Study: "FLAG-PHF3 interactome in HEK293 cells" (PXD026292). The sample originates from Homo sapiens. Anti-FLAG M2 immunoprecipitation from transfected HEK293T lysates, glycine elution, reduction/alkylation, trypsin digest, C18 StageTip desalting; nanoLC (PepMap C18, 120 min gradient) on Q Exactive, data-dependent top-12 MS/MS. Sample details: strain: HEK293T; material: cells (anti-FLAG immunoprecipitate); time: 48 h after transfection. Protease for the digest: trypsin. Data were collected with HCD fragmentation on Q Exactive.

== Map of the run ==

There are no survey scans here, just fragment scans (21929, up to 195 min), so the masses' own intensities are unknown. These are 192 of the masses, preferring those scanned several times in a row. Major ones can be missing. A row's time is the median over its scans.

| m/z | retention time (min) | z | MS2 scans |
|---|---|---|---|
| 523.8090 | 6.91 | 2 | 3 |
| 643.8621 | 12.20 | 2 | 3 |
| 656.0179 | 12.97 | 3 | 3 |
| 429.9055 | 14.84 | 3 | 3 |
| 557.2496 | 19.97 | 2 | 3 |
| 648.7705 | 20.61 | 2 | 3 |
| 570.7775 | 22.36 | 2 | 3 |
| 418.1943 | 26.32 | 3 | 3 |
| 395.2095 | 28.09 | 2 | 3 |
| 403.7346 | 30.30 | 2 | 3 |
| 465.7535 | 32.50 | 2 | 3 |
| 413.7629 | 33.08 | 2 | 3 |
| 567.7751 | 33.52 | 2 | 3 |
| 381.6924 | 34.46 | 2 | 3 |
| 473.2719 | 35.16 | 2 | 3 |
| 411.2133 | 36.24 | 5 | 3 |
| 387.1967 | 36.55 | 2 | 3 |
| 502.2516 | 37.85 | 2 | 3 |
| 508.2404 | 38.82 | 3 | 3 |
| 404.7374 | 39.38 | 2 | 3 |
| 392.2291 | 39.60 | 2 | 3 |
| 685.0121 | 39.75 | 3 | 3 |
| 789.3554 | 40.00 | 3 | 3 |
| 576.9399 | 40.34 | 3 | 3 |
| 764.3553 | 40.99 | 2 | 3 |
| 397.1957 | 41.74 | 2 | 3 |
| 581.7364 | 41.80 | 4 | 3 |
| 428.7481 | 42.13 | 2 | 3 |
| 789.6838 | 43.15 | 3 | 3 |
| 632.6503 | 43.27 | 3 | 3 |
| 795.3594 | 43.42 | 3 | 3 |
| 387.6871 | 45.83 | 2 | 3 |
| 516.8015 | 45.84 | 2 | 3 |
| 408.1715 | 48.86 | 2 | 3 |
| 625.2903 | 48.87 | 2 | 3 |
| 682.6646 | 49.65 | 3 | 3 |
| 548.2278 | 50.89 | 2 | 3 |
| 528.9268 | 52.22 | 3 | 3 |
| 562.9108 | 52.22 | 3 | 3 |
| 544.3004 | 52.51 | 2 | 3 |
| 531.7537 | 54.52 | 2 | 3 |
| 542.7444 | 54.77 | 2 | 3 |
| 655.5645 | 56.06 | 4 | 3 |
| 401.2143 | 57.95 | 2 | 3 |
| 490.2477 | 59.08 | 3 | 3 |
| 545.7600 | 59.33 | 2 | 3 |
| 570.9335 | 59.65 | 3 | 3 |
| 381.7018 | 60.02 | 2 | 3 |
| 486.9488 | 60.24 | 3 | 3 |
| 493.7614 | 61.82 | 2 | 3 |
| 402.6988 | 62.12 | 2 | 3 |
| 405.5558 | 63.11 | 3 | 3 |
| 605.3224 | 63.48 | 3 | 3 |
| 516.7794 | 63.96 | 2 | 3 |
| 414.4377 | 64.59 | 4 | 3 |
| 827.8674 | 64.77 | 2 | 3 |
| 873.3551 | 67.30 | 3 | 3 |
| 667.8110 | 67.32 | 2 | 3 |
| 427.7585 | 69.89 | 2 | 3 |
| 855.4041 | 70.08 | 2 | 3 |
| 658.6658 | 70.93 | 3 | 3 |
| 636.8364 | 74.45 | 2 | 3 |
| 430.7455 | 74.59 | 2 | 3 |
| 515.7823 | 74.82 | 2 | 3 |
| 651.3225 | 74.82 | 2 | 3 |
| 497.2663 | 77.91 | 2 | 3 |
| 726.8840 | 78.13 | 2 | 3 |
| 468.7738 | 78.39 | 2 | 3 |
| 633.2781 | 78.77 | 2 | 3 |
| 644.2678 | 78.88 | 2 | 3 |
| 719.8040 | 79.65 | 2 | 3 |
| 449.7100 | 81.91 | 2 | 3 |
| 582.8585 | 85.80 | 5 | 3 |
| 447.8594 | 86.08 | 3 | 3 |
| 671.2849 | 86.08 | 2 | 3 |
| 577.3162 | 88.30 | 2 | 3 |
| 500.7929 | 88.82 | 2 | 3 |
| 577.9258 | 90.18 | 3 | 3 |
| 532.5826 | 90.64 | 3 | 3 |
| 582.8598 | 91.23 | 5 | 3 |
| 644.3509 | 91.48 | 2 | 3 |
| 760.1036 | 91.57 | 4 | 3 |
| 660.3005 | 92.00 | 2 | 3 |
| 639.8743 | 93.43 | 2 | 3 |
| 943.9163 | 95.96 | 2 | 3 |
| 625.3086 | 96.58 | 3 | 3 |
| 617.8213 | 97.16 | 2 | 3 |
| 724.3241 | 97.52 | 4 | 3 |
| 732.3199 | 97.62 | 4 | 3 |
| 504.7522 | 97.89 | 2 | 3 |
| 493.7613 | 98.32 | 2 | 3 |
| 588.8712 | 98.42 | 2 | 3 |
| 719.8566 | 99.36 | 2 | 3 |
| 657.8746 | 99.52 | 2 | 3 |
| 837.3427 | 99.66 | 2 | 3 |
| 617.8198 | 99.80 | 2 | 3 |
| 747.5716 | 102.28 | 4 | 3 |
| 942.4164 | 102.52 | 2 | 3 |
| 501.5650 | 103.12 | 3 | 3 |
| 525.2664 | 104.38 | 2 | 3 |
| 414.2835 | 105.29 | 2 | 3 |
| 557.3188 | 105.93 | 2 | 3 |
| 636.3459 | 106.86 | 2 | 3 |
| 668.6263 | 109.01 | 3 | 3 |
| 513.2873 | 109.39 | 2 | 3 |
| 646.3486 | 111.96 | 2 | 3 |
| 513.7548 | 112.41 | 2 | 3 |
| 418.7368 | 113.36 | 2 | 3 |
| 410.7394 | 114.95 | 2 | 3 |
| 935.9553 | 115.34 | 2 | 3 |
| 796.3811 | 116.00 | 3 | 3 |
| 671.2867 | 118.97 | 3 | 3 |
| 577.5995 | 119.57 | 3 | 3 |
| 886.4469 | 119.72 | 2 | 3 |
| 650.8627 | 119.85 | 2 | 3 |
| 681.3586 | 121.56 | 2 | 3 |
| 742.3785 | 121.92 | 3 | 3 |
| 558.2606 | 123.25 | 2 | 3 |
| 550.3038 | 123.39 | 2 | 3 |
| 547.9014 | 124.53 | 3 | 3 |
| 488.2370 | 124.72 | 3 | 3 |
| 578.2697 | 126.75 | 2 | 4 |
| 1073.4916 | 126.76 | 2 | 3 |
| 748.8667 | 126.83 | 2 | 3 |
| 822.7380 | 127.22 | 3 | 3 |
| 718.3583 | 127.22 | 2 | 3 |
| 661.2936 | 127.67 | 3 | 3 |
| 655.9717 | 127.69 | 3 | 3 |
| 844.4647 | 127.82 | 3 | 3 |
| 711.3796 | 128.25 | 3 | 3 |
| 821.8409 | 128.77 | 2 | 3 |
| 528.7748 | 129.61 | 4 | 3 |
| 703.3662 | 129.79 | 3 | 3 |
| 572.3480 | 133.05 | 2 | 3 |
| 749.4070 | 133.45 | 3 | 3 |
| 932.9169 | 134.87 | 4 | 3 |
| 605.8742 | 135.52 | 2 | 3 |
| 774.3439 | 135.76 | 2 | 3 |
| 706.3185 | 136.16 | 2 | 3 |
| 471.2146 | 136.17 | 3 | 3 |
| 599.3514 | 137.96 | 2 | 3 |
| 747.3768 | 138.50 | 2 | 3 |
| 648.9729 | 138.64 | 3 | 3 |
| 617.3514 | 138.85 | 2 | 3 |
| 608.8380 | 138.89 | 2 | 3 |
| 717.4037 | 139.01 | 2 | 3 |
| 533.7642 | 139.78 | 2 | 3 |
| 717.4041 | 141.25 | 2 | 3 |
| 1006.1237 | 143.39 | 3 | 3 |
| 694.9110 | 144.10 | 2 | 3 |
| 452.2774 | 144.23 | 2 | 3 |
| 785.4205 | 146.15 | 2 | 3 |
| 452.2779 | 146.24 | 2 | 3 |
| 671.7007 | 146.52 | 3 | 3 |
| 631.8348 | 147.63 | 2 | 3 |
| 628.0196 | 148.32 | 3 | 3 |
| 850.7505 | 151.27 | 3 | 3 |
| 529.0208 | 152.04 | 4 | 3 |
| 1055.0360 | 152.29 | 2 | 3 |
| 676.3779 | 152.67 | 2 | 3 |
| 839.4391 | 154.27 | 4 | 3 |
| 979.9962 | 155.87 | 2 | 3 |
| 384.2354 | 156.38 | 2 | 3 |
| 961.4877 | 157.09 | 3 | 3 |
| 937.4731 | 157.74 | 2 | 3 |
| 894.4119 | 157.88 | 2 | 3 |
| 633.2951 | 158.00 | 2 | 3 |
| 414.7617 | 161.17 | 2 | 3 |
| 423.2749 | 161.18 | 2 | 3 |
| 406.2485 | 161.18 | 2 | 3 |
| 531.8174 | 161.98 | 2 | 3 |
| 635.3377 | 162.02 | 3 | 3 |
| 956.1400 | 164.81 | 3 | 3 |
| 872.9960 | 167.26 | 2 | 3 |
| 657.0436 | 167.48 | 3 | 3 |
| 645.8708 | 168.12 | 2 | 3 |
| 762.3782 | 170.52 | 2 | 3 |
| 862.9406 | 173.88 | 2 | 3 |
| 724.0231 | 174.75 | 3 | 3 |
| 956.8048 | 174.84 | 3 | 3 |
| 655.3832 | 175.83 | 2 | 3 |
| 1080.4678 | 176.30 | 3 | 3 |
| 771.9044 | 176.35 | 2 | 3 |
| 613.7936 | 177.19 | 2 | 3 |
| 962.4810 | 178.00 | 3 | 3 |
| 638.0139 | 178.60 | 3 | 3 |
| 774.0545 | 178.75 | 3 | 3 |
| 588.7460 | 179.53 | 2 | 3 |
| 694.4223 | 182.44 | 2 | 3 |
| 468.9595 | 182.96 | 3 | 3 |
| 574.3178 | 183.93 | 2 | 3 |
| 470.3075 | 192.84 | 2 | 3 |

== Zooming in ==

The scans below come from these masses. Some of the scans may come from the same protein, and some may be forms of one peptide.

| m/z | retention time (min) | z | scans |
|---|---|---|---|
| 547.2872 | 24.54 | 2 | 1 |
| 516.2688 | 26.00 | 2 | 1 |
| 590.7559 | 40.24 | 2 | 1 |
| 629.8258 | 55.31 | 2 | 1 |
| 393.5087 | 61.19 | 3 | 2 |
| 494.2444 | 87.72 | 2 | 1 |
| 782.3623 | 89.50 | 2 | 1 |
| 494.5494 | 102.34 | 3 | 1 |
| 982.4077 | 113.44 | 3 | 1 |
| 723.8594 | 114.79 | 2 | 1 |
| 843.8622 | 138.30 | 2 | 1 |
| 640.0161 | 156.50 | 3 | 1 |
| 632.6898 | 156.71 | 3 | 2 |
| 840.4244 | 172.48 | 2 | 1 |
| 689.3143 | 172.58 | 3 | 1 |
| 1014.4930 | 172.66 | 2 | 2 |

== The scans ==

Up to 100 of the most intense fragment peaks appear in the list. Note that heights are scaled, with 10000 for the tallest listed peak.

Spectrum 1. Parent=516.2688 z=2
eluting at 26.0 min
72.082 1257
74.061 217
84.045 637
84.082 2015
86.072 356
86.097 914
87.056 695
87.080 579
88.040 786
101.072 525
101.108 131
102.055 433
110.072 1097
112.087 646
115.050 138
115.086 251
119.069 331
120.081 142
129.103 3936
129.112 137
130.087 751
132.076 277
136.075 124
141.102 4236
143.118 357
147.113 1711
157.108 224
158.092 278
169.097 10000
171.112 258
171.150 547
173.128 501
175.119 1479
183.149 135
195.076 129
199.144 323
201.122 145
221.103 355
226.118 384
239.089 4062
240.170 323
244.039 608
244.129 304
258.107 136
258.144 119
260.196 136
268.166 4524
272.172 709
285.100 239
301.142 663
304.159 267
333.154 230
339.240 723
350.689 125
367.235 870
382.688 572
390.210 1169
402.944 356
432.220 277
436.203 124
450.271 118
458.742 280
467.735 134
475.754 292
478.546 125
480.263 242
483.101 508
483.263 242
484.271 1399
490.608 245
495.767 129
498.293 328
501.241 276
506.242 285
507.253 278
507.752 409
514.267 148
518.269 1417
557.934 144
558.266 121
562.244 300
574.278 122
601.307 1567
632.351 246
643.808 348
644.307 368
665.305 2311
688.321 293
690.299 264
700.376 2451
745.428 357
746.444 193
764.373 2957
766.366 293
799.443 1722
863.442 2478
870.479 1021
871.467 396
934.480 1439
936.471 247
Identified fragments: 175.119 is y1 +R, 390.210 is y4 +GSA, 518.269 is y5 +Q, 665.305 is y6 +M(ox), 333.154 is y6 2+, 764.373 is y7 +V, 382.688 is y7 2+, 863.442 is y8 +V, 432.220 is y8 2+, 934.480 is y9 +A, 169.097 is b2 +PA, 268.166 is b3 +V, 367.235 is b4 +V, 514.267 is b5 +M(ox), 157.108 is y1-H2O, 158.092 is y1-NH3, 501.241 is y5-NH3, 601.307 is y6-CH4SO, 700.376 is y7-CH4SO, 350.689 is y7-CH4SO 2+, 799.443 is y8-CH4SO, 870.479 is y9-CH4SO, 458.742 is y9-H2O 2+, 450.271 is b5-CH4SO, 141.102 is a2, 240.170 is a3, 339.240 is a4, 484.271 is parent-CH4SO 2+, 507.752 is parent-NH3 2+, 143.118 is int(AV-CO), 171.112 is int(AV), 171.150 is int(VV-CO), 199.144 is int(VV), 72.082 is imm(V), 84.045 is imm(Q-NH3), 101.072 is imm(Q), 112.087 is imm(R-NH3), 129.112 is imm(R)
Assignment: PAVVM(ox)QGSAR [near certain]
Protein: DNA-directed RNA polymerase II subunit RPB1 (POLR2A, P24928)

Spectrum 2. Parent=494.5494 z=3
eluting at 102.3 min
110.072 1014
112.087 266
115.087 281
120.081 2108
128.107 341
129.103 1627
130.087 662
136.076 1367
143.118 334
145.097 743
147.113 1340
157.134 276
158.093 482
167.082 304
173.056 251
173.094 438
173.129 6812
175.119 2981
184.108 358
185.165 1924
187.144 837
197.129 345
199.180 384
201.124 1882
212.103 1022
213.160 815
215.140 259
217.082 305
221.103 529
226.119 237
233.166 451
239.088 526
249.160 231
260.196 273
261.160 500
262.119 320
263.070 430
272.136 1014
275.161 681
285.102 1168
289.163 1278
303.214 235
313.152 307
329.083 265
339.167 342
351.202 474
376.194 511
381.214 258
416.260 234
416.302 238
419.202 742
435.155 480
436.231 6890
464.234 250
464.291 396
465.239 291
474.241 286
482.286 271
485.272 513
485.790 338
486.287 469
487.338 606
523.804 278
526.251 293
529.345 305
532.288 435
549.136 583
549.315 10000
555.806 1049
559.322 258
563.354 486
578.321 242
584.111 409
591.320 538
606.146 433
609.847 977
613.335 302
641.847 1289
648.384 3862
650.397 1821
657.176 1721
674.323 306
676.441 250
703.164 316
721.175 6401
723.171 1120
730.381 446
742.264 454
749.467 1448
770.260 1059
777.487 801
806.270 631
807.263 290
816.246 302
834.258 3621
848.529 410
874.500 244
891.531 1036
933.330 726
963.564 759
Identified fragments: 175.119 is y1 +R, 289.163 is y2 +N, 436.231 is y3 +F, 549.315 is y4 +I, 275.161 is y4 2+, 648.384 is y5 +V, 285.102 is b2 +HM(ox), 606.146 is b5 +C(mmts)DG, 721.175 is b6 +D, 834.258 is b7 +I, 933.330 is b8 +V, 158.093 is y1-NH3, 272.136 is y2-NH3, 419.202 is y3-NH3, 532.288 is y4-NH3, 221.103 is b2-CH4SO, 657.176 is b6-CH4SO, 703.164 is b6-H2O, 770.260 is b7-CH4SO, 816.246 is b7-H2O, 173.056 is int(DG), 185.165 is int(IV-CO), 213.160 is int(IV), 233.166 is int(IF-CO), 261.160 is int(IF), 262.119 is int(FN), 110.072 is imm(H), 112.087 is imm(R-NH3), 120.081 is imm(F)
Assignment: HM(ox)C(mmts)DGDIVIFNR [near certain]
Protein: DNA-directed RNA polymerase II subunit RPB1 (POLR2A, P24928)
Looks chimeric with: TVTAM(ox)DVVYALKR, 3+, precursor 494.94. Ions: 201.124 is b2, 303.214 is y2, 416.302 is y3, 487.338 is y4, 650.397 is y5, 749.467 is y6, 963.564 is y8

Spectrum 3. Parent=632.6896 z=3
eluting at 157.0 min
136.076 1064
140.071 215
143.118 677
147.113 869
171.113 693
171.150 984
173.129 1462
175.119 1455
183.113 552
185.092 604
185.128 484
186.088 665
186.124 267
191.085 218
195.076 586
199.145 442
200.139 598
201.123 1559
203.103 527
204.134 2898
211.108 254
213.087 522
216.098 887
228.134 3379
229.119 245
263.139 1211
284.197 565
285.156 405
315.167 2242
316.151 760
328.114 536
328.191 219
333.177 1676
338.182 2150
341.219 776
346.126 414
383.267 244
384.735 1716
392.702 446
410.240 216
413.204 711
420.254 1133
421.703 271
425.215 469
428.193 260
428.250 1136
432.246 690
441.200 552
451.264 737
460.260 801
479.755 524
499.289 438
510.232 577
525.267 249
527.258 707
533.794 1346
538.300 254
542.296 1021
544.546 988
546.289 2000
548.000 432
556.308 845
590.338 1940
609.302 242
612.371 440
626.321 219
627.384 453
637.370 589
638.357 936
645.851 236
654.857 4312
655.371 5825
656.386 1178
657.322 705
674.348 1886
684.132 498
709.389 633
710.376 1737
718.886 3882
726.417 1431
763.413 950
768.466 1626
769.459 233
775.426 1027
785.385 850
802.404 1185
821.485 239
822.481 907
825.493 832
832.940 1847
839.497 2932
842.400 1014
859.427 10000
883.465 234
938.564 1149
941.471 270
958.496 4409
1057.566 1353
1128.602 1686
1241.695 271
Identified fragments: 147.113 is y1 +K, 204.134 is y2 +G, 333.177 is y3 +E, 432.246 is y4 +V, 546.289 is y5 +N, 674.348 is y6 +Q, 802.404 is y7 +Q, 859.427 is y8 +G, 958.496 is y9 +V, 479.755 is y9 2+, 1057.566 is y10 +V, 1128.602 is y11 +A, 1241.695 is y12 +I, 228.134 is b2 +IN, 341.219 is b3 +I, 428.250 is b4 +S, 556.308 is b5 +Q, 655.371 is b6 +V, 768.466 is b7 +I, 839.497 is b8 +A, 938.564 is b9 +V, 186.124 is y2-H2O, 315.167 is y3-H2O, 316.151 is y3-NH3, 657.322 is y6-NH3, 785.385 is y7-NH3, 392.702 is y7-H2O 2+, 842.400 is y8-NH3, 421.703 is y8-NH3 2+, 941.471 is y9-NH3, 211.108 is b2-NH3, 410.240 is b4-H2O, 538.300 is b5-H2O, 637.370 is b6-H2O, 638.357 is b6-NH3, 821.485 is b8-H2O, 200.139 is a2, 627.384 is a6, 143.118 is int(AV-CO), 171.113 is int(AV), 171.150 is int(VV-CO), 173.129 is int(IS-CO), 183.113 is int(IS-H2O), 185.128 is int(IA), 186.088 is int(GQ), 199.145 is int(VV), 201.123 is int(IS), 216.098 is int(SQ), 229.119 is int(VE), 284.197 is int(VIA), 285.156 is int(VGQ), 383.267 is int(VIAV)
Assignment: INISQVIAVVGQQNVEGK [near certain]
Protein: DNA-directed RNA polymerase II subunit RPB1 (POLR2A, P24928)

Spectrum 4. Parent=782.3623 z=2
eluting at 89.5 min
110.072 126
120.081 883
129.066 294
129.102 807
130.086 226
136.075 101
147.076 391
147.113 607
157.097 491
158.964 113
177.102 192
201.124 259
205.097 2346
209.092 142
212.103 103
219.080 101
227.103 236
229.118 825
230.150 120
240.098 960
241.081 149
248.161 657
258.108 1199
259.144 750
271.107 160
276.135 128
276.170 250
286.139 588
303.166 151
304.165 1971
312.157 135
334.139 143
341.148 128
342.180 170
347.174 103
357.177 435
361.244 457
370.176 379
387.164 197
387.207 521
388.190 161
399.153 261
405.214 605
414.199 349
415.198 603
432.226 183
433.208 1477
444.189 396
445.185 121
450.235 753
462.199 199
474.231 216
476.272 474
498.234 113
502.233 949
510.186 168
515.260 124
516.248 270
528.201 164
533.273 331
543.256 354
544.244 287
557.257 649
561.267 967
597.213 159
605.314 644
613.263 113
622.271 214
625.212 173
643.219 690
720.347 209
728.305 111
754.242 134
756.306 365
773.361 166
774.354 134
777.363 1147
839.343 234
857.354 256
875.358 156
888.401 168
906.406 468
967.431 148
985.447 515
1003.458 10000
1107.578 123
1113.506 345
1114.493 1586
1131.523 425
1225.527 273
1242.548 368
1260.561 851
Identified fragments: 147.113 is y1 +K, 248.161 is y2 +T, 361.244 is y3 +L, 476.272 is y4 +D, 605.314 is y5 +E, 720.347 is y6 +D, 777.363 is y7 +G, 906.406 is y8 +E, 1003.458 is y9 +P, 502.233 is y9 2+, 1131.523 is y10 +Q, 1260.561 is y11 +E, 205.097 is b2 +FG, 304.165 is b3 +V, 433.208 is b4 +E, 561.267 is b5 +Q, 129.102 is y1-H2O, 130.086 is y1-NH3, 230.150 is y2-H2O, 888.401 is y8-H2O, 985.447 is y9-H2O, 1113.506 is y10-H2O, 1114.493 is y10-NH3, 557.257 is y10-H2O 2+, 1242.548 is y11-H2O, 622.271 is y11-NH3 2+, 415.198 is b4-H2O, 543.256 is b5-H2O, 544.244 is b5-NH3, 177.102 is a2, 276.170 is a3, 405.214 is a4, 533.273 is a5, 773.361 is parent-H2O 2+, 157.097 is int(GV), 201.124 is int(VE-CO), 209.092 is int(PE-H2O), 227.103 is int(PE), 229.118 is int(VE), 240.098 is int(EQ-H2O), 258.108 is int(EQ), 286.139 is int(GVE), 357.177 is int(VEQ), 399.153 is int(PEGD), 414.199 is int(GVEQ), 643.219 is int(PEGDED), 120.081 is imm(F)
Assignment: FGVEQPEGDEDLTK [near certain]
Protein: DNA-directed RNA polymerase II subunit RPB1 (POLR2A, P24928)

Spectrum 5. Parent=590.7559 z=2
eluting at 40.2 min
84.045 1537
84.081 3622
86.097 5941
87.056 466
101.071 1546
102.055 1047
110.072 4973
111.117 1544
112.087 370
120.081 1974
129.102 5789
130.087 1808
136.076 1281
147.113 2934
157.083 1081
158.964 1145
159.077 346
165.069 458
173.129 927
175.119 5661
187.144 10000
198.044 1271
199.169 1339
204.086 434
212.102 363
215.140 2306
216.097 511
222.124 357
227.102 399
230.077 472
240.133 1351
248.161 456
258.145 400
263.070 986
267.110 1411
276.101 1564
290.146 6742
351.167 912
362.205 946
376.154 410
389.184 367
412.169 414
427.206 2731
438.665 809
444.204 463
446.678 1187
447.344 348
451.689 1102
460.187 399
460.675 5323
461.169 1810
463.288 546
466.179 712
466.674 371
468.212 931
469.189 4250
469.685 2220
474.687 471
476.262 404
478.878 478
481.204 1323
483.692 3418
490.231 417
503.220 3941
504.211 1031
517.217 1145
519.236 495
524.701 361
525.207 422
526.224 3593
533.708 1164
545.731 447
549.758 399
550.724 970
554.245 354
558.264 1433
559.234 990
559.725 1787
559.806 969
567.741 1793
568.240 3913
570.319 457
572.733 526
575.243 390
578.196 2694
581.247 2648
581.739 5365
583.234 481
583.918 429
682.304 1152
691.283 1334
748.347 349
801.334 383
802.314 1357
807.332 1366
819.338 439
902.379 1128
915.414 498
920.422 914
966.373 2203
Identified fragments: 175.119 is y1 +R, 290.146 is y2 +D, 427.206 is y3 +H, 578.196 is y4 +C(triox), 691.283 is y5 +L, 819.338 is y6 +Q, 966.373 is y7 +M(ox), 483.692 is y7 2+, 215.140 is b2 +TI, 490.231 is b4 +M(ox)Q, 801.334 is y6-H2O, 802.314 is y6-NH3, 902.379 is y7-CH4SO, 451.689 is y7-CH4SO 2+, 474.687 is y7-H2O 2+, 187.144 is a2, 389.184 is int(IM(ox)Q), 84.045 is imm(Q-NH3), 86.097 is imm(L/I), 101.071 is imm(Q), 110.072 is imm(H), 112.087 is imm(R-NH3)
Assignment: TIM(ox)QLC(triox)HDR [very likely]
Protein: DNA-directed RNA polymerases I, II, and III subunit RPABC1 (POLR2E, P19388)

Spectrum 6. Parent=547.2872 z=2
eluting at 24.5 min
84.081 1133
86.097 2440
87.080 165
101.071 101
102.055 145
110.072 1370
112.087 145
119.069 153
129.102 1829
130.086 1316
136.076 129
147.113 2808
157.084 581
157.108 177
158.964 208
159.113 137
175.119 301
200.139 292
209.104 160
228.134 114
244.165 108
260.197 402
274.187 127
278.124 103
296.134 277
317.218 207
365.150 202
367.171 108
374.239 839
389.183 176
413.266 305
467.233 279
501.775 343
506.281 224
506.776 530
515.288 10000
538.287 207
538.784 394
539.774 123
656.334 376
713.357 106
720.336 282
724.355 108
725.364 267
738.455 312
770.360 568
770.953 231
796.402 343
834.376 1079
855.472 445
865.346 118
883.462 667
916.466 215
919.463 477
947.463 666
Identified fragments: 147.113 is y1 +K, 260.197 is y2 +I, 317.218 is y3 +G, 374.239 is y4 +G, 720.336 is b6, 389.183 is b7 2+ +G, 834.376 is b8 +G, 947.463 is b9 +I, 129.102 is y1-H2O, 130.086 is y1-NH3, 919.463 is y9-H2O, 656.334 is b6-CH4SO, 713.357 is b7-CH4SO, 883.462 is b9-CH4SO, 515.288 is parent-CH4SO 2+, 538.287 is parent-H2O 2+, 228.134 is int(GGI), 84.081 is imm(K-NH3), 86.097 is imm(L/I), 102.055 is imm(E), 112.087 is imm(R-NH3)
Assignment: RM(ox)SVTEGGIK [very likely]
Protein: DNA-directed RNA polymerase II subunit RPB1 (POLR2A, P24928)

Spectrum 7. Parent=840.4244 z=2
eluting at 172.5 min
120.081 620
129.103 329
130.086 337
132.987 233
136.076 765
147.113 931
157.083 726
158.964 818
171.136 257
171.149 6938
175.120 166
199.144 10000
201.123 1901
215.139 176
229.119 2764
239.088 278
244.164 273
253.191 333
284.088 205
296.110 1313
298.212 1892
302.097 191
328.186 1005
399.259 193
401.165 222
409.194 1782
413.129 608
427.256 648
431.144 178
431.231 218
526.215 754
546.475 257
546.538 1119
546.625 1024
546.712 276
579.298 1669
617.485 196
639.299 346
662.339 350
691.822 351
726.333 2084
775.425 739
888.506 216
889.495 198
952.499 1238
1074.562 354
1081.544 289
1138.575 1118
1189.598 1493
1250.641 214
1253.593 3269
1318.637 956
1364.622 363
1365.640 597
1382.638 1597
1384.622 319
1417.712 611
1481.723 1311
Identified fragments: 147.113 is y1 +K, 296.110 is y2 +C(mmts), 409.194 is y3 +L, 579.298 is y5 +GI, 726.333 is y6 +M(ox), 952.499 is y8 +LI, 1081.544 is y9 +E, 1138.575 is y10 +G, 1253.593 is y11 +N(deam), 1382.638 is y12 +E, 691.822 is y12 2+, 199.144 is b2 +VV, 298.212 is b3 +V, 427.256 is b4 +E, 129.103 is y1-H2O, 130.086 is y1-NH3, 662.339 is y6-CH4SO, 775.425 is y7-CH4SO, 888.506 is y8-CH4SO, 1074.562 is y10-CH4SO, 1189.598 is y11-CH4SO, 1318.637 is y12-CH4SO, 1364.622 is y12-H2O, 1417.712 is y13-CH4SO, 171.149 is a2, 399.259 is a4, 201.123 is int(VE-CO), 229.119 is int(VE), 284.088 is int(EN(deam)G-H2O), 302.097 is int(EN(deam)G), 328.186 is int(VVE), 401.165 is int(VEN(deam)G), 431.144 is int(EN(deam)GE), 431.231 is int(LIM(ox)G)
Assignment: VVVEN(deam)GELIM(ox)GILC(mmts)K [near certain]
Protein: DNA-directed RNA polymerase II subunit RPB1 (POLR2A, P24928)

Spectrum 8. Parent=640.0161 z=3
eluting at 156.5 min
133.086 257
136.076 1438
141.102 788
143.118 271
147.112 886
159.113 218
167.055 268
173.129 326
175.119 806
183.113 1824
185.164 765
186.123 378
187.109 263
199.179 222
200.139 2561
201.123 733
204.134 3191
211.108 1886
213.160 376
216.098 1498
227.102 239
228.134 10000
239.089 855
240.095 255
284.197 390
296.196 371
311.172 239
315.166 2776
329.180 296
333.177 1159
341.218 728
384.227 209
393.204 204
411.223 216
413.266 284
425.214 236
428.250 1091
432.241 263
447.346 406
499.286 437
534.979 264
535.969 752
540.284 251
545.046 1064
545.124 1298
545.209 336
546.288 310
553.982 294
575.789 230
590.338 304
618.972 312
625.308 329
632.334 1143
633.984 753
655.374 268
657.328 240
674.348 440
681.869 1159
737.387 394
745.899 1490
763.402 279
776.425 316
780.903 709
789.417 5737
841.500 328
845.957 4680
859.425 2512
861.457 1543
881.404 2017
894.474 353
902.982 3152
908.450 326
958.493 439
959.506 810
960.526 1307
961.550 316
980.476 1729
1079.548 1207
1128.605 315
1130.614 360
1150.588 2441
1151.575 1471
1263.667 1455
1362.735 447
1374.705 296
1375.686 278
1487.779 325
Identified fragments: none
Assignment: not identified

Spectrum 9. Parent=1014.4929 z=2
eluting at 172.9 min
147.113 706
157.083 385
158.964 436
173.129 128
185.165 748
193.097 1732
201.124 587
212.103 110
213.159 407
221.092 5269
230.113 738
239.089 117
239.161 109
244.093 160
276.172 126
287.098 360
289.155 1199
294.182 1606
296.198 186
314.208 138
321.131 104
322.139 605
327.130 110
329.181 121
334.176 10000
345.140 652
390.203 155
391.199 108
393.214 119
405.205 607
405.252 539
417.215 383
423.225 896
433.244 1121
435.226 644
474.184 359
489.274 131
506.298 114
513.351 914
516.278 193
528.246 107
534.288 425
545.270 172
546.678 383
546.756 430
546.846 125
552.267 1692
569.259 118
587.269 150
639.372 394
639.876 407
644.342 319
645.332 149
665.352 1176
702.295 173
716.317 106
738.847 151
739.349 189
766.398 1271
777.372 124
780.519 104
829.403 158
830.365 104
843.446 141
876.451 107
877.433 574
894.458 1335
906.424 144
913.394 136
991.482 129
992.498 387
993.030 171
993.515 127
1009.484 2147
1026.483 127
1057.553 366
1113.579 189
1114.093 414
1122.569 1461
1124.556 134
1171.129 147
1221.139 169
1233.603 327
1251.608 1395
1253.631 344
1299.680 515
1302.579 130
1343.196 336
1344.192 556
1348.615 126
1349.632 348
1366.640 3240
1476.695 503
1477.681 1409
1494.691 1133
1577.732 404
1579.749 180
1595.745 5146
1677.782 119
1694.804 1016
Identified fragments: 147.113 is y1 +K, 294.182 is y2 +F, 423.225 is y3 +E, 552.267 is y4 +E, 665.352 is y5 +L, 766.398 is y6 +T, 894.458 is y7 +Q, 1009.484 is y8 +D, 1122.569 is y9 +L, 1251.608 is y10 +E, 1366.640 is y11 +D, 1494.691 is y12 +Q, 1595.745 is y13 +T, 1694.804 is y14 +V, 221.092 is b2 +GY, 334.176 is b3 +L, 433.244 is b4 +V, 534.288 is b5 +T, 777.372 is b7 +QD, 906.424 is b8 +E, 276.172 is y2-H2O, 876.451 is y7-H2O, 877.433 is y7-NH3, 991.482 is y8-H2O, 1233.603 is y10-H2O, 1477.681 is y12-NH3, 738.847 is y12-H2O 2+, 1577.732 is y13-H2O, 1677.782 is y14-NH3, 516.278 is b5-H2O, 644.342 is b6-H2O, 193.097 is a2, 405.252 is a4, 506.298 is a5, 173.129 is int(VT-CO), 185.165 is int(LV-CO), 201.124 is int(VT), 212.103 is int(TQ-H2O), 213.159 is int(LV), 230.113 is int(TQ), 244.093 is int(QD), 296.198 is int(LVT-H2O), 314.208 is int(LVT), 327.130 is int(TQD-H2O), 329.181 is int(VTQ), 345.140 is int(TQD), 474.184 is int(TQDE), 739.349 is y12-H2O 2+ 13C
Assignment: GYLVTQDELDQTLEEFK [near certain]
Protein: DNA-directed RNA polymerases I, II, and III subunit RPABC1 (POLR2E, P19388)

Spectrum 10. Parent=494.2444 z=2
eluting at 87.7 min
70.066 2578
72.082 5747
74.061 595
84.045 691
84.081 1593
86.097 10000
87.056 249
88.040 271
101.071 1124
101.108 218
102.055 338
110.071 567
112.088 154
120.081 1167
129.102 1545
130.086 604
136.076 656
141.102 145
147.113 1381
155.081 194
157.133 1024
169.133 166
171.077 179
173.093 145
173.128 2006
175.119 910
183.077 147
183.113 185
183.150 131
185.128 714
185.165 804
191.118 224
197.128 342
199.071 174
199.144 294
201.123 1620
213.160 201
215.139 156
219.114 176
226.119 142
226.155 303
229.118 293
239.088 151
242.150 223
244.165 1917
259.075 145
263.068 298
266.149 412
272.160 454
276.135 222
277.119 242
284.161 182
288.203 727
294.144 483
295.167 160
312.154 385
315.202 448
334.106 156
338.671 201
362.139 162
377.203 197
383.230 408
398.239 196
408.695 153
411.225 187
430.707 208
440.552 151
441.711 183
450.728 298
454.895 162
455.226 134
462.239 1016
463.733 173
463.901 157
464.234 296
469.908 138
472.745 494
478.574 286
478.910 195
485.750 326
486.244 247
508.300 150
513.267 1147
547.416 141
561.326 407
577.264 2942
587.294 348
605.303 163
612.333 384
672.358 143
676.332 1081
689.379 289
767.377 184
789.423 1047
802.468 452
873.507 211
Identified fragments: 147.113 is y1 +K, 244.165 is y2 +P, 315.202 is y3 +A, 462.239 is y4 +M(ox), 577.264 is y5 +D, 676.332 is y6 +V, 338.671 is y6 2+, 789.423 is y7 +L, 199.071 is b2 +(pyro)-QS, 312.154 is b3 +L, 411.225 is b4 +V, 129.102 is y1-H2O, 130.086 is y1-NH3, 226.155 is y2-H2O, 398.239 is y4-CH4SO, 513.267 is y5-CH4SO, 612.333 is y6-CH4SO, 294.144 is b3-H2O, 84.045 is a1, 171.077 is a2, 284.161 is a3, 383.230 is a4, 173.128 is int(SL-CO), 183.113 is int(SL-H2O), 185.165 is int(LV-CO), 201.123 is int(SL), 213.160 is int(LV), 263.068 is int(DM(ox)), 334.106 is int(DM(ox)A), 362.139 is int(VDM(ox)), 70.066 is imm(P), 72.082 is imm(V), 84.081 is imm(K-NH3), 86.097 is imm(L/I), 88.040 is imm(D), 101.071 is imm(Q), 101.108 is imm(K)
Assignment: (pyro)-QSLVDM(ox)APK [near certain]
Protein: DNA-directed RNA polymerases I, II, and III subunit RPABC1 (POLR2E, P19388)
Looks chimeric with: LALQALTEK, 2+, precursor 493.80. Ions: 185.128 is b2, 377.203 is y3, 561.326 is y5, 689.379 is y6, 802.468 is y7, 873.507 is y8

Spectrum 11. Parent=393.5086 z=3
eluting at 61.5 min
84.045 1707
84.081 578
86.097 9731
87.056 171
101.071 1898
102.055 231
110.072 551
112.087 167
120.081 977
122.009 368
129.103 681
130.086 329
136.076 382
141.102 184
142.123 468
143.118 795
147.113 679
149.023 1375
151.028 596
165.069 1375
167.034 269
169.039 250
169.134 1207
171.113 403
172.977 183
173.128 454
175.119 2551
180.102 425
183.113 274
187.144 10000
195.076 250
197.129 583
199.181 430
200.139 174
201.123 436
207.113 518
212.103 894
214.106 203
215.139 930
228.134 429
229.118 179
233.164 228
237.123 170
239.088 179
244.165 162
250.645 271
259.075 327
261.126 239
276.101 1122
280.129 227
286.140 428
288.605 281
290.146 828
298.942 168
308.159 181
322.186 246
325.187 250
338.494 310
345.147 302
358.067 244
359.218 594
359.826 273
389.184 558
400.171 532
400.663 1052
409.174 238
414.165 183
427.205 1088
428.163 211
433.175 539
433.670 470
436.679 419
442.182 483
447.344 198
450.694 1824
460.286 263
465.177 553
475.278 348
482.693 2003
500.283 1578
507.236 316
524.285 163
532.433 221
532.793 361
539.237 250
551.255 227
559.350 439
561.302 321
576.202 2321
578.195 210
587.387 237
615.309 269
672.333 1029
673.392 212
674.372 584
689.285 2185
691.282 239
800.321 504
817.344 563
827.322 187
Relative to scan 5, the neutral mass is about 1.99 Da lighter. Recurring here: that scan's b2, y1, y2 and y3. Moved by the same mass, divided by the ion's charge: scan 5's y4 to 576.202, y5 to 689.285, y6 to 817.344, y7 2+ to 482.693.
Identified fragments: 175.119 is y1 +R, 290.146 is y2 +D, 427.205 is y3 +H, 214.106 is y3 2+, 576.202 is y4 +C(mmts), 288.605 is y4 2+, 689.285 is y5 +L, 345.147 is y5 2+, 817.344 is y6 +Q, 409.174 is y6 2+, 482.693 is y7 2+ +M(ox), 539.237 is y8 2+ +I, 359.826 is y8 3+, 215.139 is b2 +TI, 800.321 is y6-NH3, 400.171 is y6-H2O 2+, 400.663 is y6-NH3 2+, 450.694 is y7-CH4SO 2+, 507.236 is y8-CH4SO 2+, 197.129 is b2-H2O, 436.679 is b7-NH3 2+, 187.144 is a2, 261.126 is int(IM(ox)), 276.101 is int(M(ox)Q), 389.184 is int(IM(ox)Q), 84.045 is imm(Q-NH3), 86.097 is imm(L/I), 101.071 is imm(Q), 110.072 is imm(H), 112.087 is imm(R-NH3)
Assignment: TIM(ox)QLC(mmts)HDR [near certain]
Protein: DNA-directed RNA polymerases I, II, and III subunit RPABC1 (POLR2E, P19388)

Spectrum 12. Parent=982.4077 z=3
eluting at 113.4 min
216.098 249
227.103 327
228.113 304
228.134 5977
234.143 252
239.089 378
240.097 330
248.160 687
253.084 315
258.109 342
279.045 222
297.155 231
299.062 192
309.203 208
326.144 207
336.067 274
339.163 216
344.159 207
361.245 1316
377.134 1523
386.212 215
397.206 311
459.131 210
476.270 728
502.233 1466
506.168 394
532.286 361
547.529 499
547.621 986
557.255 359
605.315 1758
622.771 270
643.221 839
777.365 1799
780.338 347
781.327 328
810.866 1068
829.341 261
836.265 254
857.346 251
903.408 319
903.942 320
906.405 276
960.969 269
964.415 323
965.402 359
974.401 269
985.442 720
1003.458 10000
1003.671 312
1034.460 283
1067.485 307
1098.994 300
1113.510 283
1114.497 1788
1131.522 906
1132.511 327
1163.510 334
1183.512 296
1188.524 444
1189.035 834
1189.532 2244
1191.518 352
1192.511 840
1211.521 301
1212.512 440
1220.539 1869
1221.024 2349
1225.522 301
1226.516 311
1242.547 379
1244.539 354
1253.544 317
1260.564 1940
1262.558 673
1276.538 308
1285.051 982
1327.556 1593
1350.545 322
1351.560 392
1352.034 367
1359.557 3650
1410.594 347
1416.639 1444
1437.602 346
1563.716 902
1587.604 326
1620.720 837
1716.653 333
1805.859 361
Compared with scan 4, the neutral mass is about 1381.49 Da heavier. Shared peaks include scan 4's y4, y5, y7, y8, y9, y9 2+, y10 and y11.
Identified fragments: 248.160 is y2 +TK, 361.245 is y3 +L, 476.270 is y4 +D, 605.315 is y5 +E, 777.365 is y7 +GD, 906.405 is y8 +E, 1003.458 is y9 +P, 502.233 is y9 2+, 1131.522 is y10 +Q, 1260.564 is y11 +E, 1416.639 is y13 +GV, 1563.716 is y14 +F, 1805.859 is y16 +NK, 1034.460 is y18 2+ +M(ox)D, 1098.994 is y19 2+ +E, 1163.510 is y20 2+ +E, 1220.539 is y22 2+ +GG, 1285.051 is y23 2+ +E, 1359.557 is y24 2+ +C(mmts), 228.134 is b2 +NI, 377.134 is b3 +C(mmts), 506.168 is b4 +E, 985.442 is y9-H2O, 1113.510 is y10-H2O, 1114.497 is y10-NH3, 557.255 is y10-H2O 2+, 1242.547 is y11-H2O, 1183.512 is y21-NH3 2+, 1188.524 is y22-CH4SO 2+, 1211.521 is y22-H2O 2+, 1276.538 is y23-NH3 2+, 1327.556 is y24-CH4SO 2+, 1350.545 is y24-H2O 2+, 227.103 is int(PE), 240.097 is int(EQ-H2O), 258.109 is int(EQ), 279.045 is int(C(mmts)E), 336.067 is int(C(mmts)EG), 643.221 is int(PEGDED), 1189.035 is y22-CH4SO 2+ 13C, 1189.532 is y22-CH4SO 2+ 13C2
Assignment: NIC(mmts)EGGEEM(ox)DNKFGVEQPEGDEDLTK [near certain]
Protein: DNA-directed RNA polymerase II subunit RPB1 (POLR2A, P24928)

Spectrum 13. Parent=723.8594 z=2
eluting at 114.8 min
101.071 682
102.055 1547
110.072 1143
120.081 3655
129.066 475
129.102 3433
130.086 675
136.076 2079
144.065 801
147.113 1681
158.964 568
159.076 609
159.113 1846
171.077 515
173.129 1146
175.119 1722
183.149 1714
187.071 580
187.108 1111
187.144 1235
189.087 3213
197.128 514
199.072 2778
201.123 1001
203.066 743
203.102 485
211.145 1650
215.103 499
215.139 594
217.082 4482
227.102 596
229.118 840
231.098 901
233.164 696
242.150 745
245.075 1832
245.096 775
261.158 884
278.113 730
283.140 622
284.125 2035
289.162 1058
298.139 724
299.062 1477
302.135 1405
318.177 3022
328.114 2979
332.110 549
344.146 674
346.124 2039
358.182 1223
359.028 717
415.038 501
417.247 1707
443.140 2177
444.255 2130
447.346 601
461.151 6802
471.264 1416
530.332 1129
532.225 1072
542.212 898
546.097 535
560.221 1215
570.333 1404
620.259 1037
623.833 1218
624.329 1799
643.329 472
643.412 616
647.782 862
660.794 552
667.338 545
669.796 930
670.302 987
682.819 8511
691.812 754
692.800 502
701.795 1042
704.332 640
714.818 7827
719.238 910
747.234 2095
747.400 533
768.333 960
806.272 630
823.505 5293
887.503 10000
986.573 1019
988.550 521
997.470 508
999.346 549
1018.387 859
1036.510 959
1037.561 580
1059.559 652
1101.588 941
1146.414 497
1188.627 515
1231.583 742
Identified fragments: 147.113 is y1 +K, 261.158 is y2 +N, 318.177 is y3 +G, 417.247 is y4 +V, 530.332 is y5 +L, 643.412 is y6 +I, 887.503 is y8 +PM(ox), 444.255 is y8 2+, 986.573 is y9 +V, 1101.588 is y10 +D, 217.082 is b2 +DT, 346.124 is b3 +E, 461.151 is b4 +D, 560.221 is b5 +V, 129.102 is y1-H2O, 130.086 is y1-NH3, 823.505 is y8-CH4SO, 199.072 is b2-H2O, 328.114 is b3-H2O, 443.140 is b4-H2O, 542.212 is b5-H2O, 189.087 is a2, 532.225 is a5, 344.146 is int(EDV), 358.182 is int(PM(ox)I), 471.264 is int(PM(ox)IL), 570.333 is int(PM(ox)ILV), 102.055 is imm(E)
Assignment: DTEDVPM(ox)ILVGNK [near certain]
Protein: Ras-related protein Rap-1A (RAP1A, P62834)

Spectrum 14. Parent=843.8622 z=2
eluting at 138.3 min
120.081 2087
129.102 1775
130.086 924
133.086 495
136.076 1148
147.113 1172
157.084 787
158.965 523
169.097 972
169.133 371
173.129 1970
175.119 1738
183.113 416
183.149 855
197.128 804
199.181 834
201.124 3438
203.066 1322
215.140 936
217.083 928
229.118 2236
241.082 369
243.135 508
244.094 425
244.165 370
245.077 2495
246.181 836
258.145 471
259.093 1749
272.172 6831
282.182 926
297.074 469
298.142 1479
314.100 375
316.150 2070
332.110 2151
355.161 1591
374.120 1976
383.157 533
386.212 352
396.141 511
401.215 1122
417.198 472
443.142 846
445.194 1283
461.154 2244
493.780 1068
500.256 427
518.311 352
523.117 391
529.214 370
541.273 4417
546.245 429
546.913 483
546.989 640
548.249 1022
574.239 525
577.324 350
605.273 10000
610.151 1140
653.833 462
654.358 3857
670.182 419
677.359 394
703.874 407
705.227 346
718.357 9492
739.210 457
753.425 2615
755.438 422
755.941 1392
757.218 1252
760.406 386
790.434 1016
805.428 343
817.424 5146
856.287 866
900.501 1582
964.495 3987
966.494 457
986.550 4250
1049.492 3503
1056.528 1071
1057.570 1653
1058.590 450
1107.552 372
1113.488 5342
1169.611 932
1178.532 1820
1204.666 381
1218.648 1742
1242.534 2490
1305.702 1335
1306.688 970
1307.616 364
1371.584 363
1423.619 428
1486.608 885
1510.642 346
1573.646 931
Identified fragments: 175.119 is y1 +R, 272.172 is y2 +P, 401.215 is y3 +E, 548.249 is y4 +M(ox), 605.273 is y5 +G, 718.357 is y6 +L, 817.424 is y7 +V, 964.495 is y8 +F, 1113.488 is y9 +C(mmts), 1242.534 is y10 +E, 1371.584 is y11 +E, 1486.608 is y12 +D, 1573.646 is y13 +S, 201.124 is b2 +IS, 316.150 is b3 +D, 445.194 is b4 +E, 574.239 is b5 +E, 541.273 is y5-CH4SO, 654.358 is y6-CH4SO, 753.425 is y7-CH4SO, 900.501 is y8-CH4SO, 1049.492 is y9-CH4SO, 1178.532 is y10-CH4SO, 183.113 is b2-H2O, 298.142 is b3-H2O, 705.227 is b6-H2O, 173.129 is a2, 417.198 is a4, 546.245 is a5, 203.066 is int(SD), 217.083 is int(DE-CO), 241.082 is int(EE-H2O), 245.077 is int(DE), 259.093 is int(EE), 297.074 is int(C(mmts)F), 314.100 is int(SDE-H2O), 332.110 is int(SDE), 374.120 is int(DEE), 396.141 is int(C(mmts)FV), 461.154 is int(SDEE), 523.117 is int(DEEC(mmts)), 120.081 is imm(F)
Assignment: ISDEEC(mmts)FVLGM(ox)EPR [near certain]
Protein: DNA-directed RNA polymerase II subunit RPB1 (POLR2A, P24928)

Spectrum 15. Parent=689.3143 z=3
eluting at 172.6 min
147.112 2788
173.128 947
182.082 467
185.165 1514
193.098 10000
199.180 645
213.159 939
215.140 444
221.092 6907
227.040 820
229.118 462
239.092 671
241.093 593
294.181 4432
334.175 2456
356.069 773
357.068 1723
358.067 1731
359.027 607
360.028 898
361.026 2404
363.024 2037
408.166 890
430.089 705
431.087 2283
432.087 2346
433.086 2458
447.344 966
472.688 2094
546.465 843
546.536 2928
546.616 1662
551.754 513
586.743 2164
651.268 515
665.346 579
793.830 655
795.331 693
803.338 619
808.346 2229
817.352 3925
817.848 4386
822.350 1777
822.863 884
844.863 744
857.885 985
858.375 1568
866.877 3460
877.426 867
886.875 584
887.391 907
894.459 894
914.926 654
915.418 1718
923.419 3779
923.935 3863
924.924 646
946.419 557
Identified fragments: 147.112 is y1 +K, 294.181 is y2 +F, 665.346 is y5 +LEE, 894.459 is y7 +QT, 817.352 is y13 2+, 866.877 is y14 2+ +V, 923.419 is y15 2+ +L, 221.092 is b2 +GY, 334.175 is b3 +L, 877.426 is y7-NH3, 808.346 is y13-H2O 2+, 857.885 is y14-H2O 2+, 858.375 is y14-NH3 2+, 914.926 is y15-NH3 2+, 193.098 is a2, 185.165 is int(LV-CO), 213.159 is int(LV), 215.140 is int(TL), 229.118 is int(LD), 817.848 is y13 2+ 13C
Assignment: GYLVTQDELDQTLEEFK and a calcium ion in place of two protons (+37.947 Da), position not fixed by the fragments [toss-up]
Protein: DNA-directed RNA polymerases I, II, and III subunit RPABC1 (POLR2E, P19388), if the peptide is right

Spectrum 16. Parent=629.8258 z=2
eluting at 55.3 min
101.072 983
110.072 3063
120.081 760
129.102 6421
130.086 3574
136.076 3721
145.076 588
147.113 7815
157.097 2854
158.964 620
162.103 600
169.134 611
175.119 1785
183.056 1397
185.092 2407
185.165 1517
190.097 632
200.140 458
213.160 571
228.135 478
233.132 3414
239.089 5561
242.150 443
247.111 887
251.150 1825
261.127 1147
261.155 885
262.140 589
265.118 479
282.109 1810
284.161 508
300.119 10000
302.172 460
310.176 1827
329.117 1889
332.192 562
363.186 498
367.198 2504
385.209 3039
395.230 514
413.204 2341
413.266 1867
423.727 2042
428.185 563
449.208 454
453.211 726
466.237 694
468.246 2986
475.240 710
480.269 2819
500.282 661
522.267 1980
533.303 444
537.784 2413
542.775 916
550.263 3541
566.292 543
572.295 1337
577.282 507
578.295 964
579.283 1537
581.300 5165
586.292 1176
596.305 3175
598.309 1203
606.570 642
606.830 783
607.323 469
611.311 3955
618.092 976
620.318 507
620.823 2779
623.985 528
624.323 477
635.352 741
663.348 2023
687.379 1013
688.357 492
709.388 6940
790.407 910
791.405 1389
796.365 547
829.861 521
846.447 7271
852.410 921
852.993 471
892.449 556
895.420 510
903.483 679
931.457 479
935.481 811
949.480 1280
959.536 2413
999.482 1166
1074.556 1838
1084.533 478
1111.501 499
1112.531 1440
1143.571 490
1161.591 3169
Identified fragments: 147.113 is y1 +K, 310.176 is y2 +Y, 367.198 is y3 +G, 468.246 is y4 +T, 596.305 is y5 +Q, 709.388 is y6 +L, 846.447 is y7 +H, 423.727 is y7 2+, 959.536 is y8 +L, 480.269 is y8 2+, 1074.556 is y9 +D, 537.784 is y9 2+, 1161.591 is y10 +S, 581.300 is y10 2+, 185.092 is b2 +PS, 300.119 is b3 +D, 413.204 is b4 +L, 550.263 is b5 +H, 663.348 is b6 +L, 791.405 is b7 +Q, 892.449 is b8 +T, 949.480 is b9 +G, 475.240 is b9 2+, 1112.531 is b10 +Y, 129.102 is y1-H2O, 130.086 is y1-NH3, 578.295 is y5-H2O, 579.283 is y5-NH3, 1143.571 is y10-H2O, 572.295 is y10-H2O 2+, 282.109 is b3-H2O, 931.457 is b9-H2O, 466.237 is b9-H2O 2+, 157.097 is a2, 385.209 is a4, 522.267 is a5, 635.352 is a6, 620.823 is parent-H2O 2+, 242.150 is int(LQ), 251.150 is int(LH), 453.211 is int(SDLH), 101.072 is imm(Q), 110.072 is imm(H), 136.076 is imm(Y)
Assignment: PSDLHLQTGYK [near certain]
Protein: DNA-directed RNA polymerase II subunit RPB1 (POLR2A, P24928)

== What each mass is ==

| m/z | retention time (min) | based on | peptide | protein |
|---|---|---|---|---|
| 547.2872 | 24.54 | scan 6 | RM(ox)SVTEGGIK | POLR2A |
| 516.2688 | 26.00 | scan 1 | PAVVM(ox)QGSAR | POLR2A |
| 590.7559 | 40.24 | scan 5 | TIM(ox)QLC(triox)HDR | POLR2E |
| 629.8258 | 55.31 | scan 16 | PSDLHLQTGYK | POLR2A |
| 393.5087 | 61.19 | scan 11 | TIM(ox)QLC(mmts)HDR | POLR2E |
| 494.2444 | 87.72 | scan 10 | (pyro)-QSLVDM(ox)APK | POLR2E |
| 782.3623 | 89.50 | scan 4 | FGVEQPEGDEDLTK | POLR2A |
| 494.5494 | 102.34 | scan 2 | HM(ox)C(mmts)DGDIVIFNR | POLR2A |
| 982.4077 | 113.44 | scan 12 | NIC(mmts)EGGEEM(ox)DNKFGVEQPEGDEDLTK | POLR2A |
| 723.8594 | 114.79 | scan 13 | DTEDVPM(ox)ILVGNK | RAP1A |
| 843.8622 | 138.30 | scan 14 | ISDEEC(mmts)FVLGM(ox)EPR | POLR2A |
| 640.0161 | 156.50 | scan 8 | unknown | - |
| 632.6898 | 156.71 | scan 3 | INISQVIAVVGQQNVEGK | POLR2A |
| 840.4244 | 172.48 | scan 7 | VVVEN(deam)GELIM(ox)GILC(mmts)K | POLR2A |
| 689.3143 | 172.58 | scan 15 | GYLVTQDELDQTLEEFK + a calcium ion in place of two protons (+37.947 Da) (site open) (only a guess) | POLR2E, if the peptide is right |
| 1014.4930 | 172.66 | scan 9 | GYLVTQDELDQTLEEFK | POLR2E |

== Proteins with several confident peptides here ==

- Scans 1, 2, 3, 4, 6, 7, 12, 14 and 16: 9 peptides of DNA-directed RNA polymerase II subunit RPB1 (POLR2A, P24928). These scans cover residues 33-42, 152-177, 228-241, 262-271, 435-445, 449-460, 628-642 and 779-796 of its 1970 residues.
- Scans 5, 9, 10 and 11: 3 peptides of DNA-directed RNA polymerases I, II, and III subunit RPABC1 (POLR2E, P19388). These scans cover residues 16-41 and 116-124 of its 210 residues. Scan 15 may belong here too.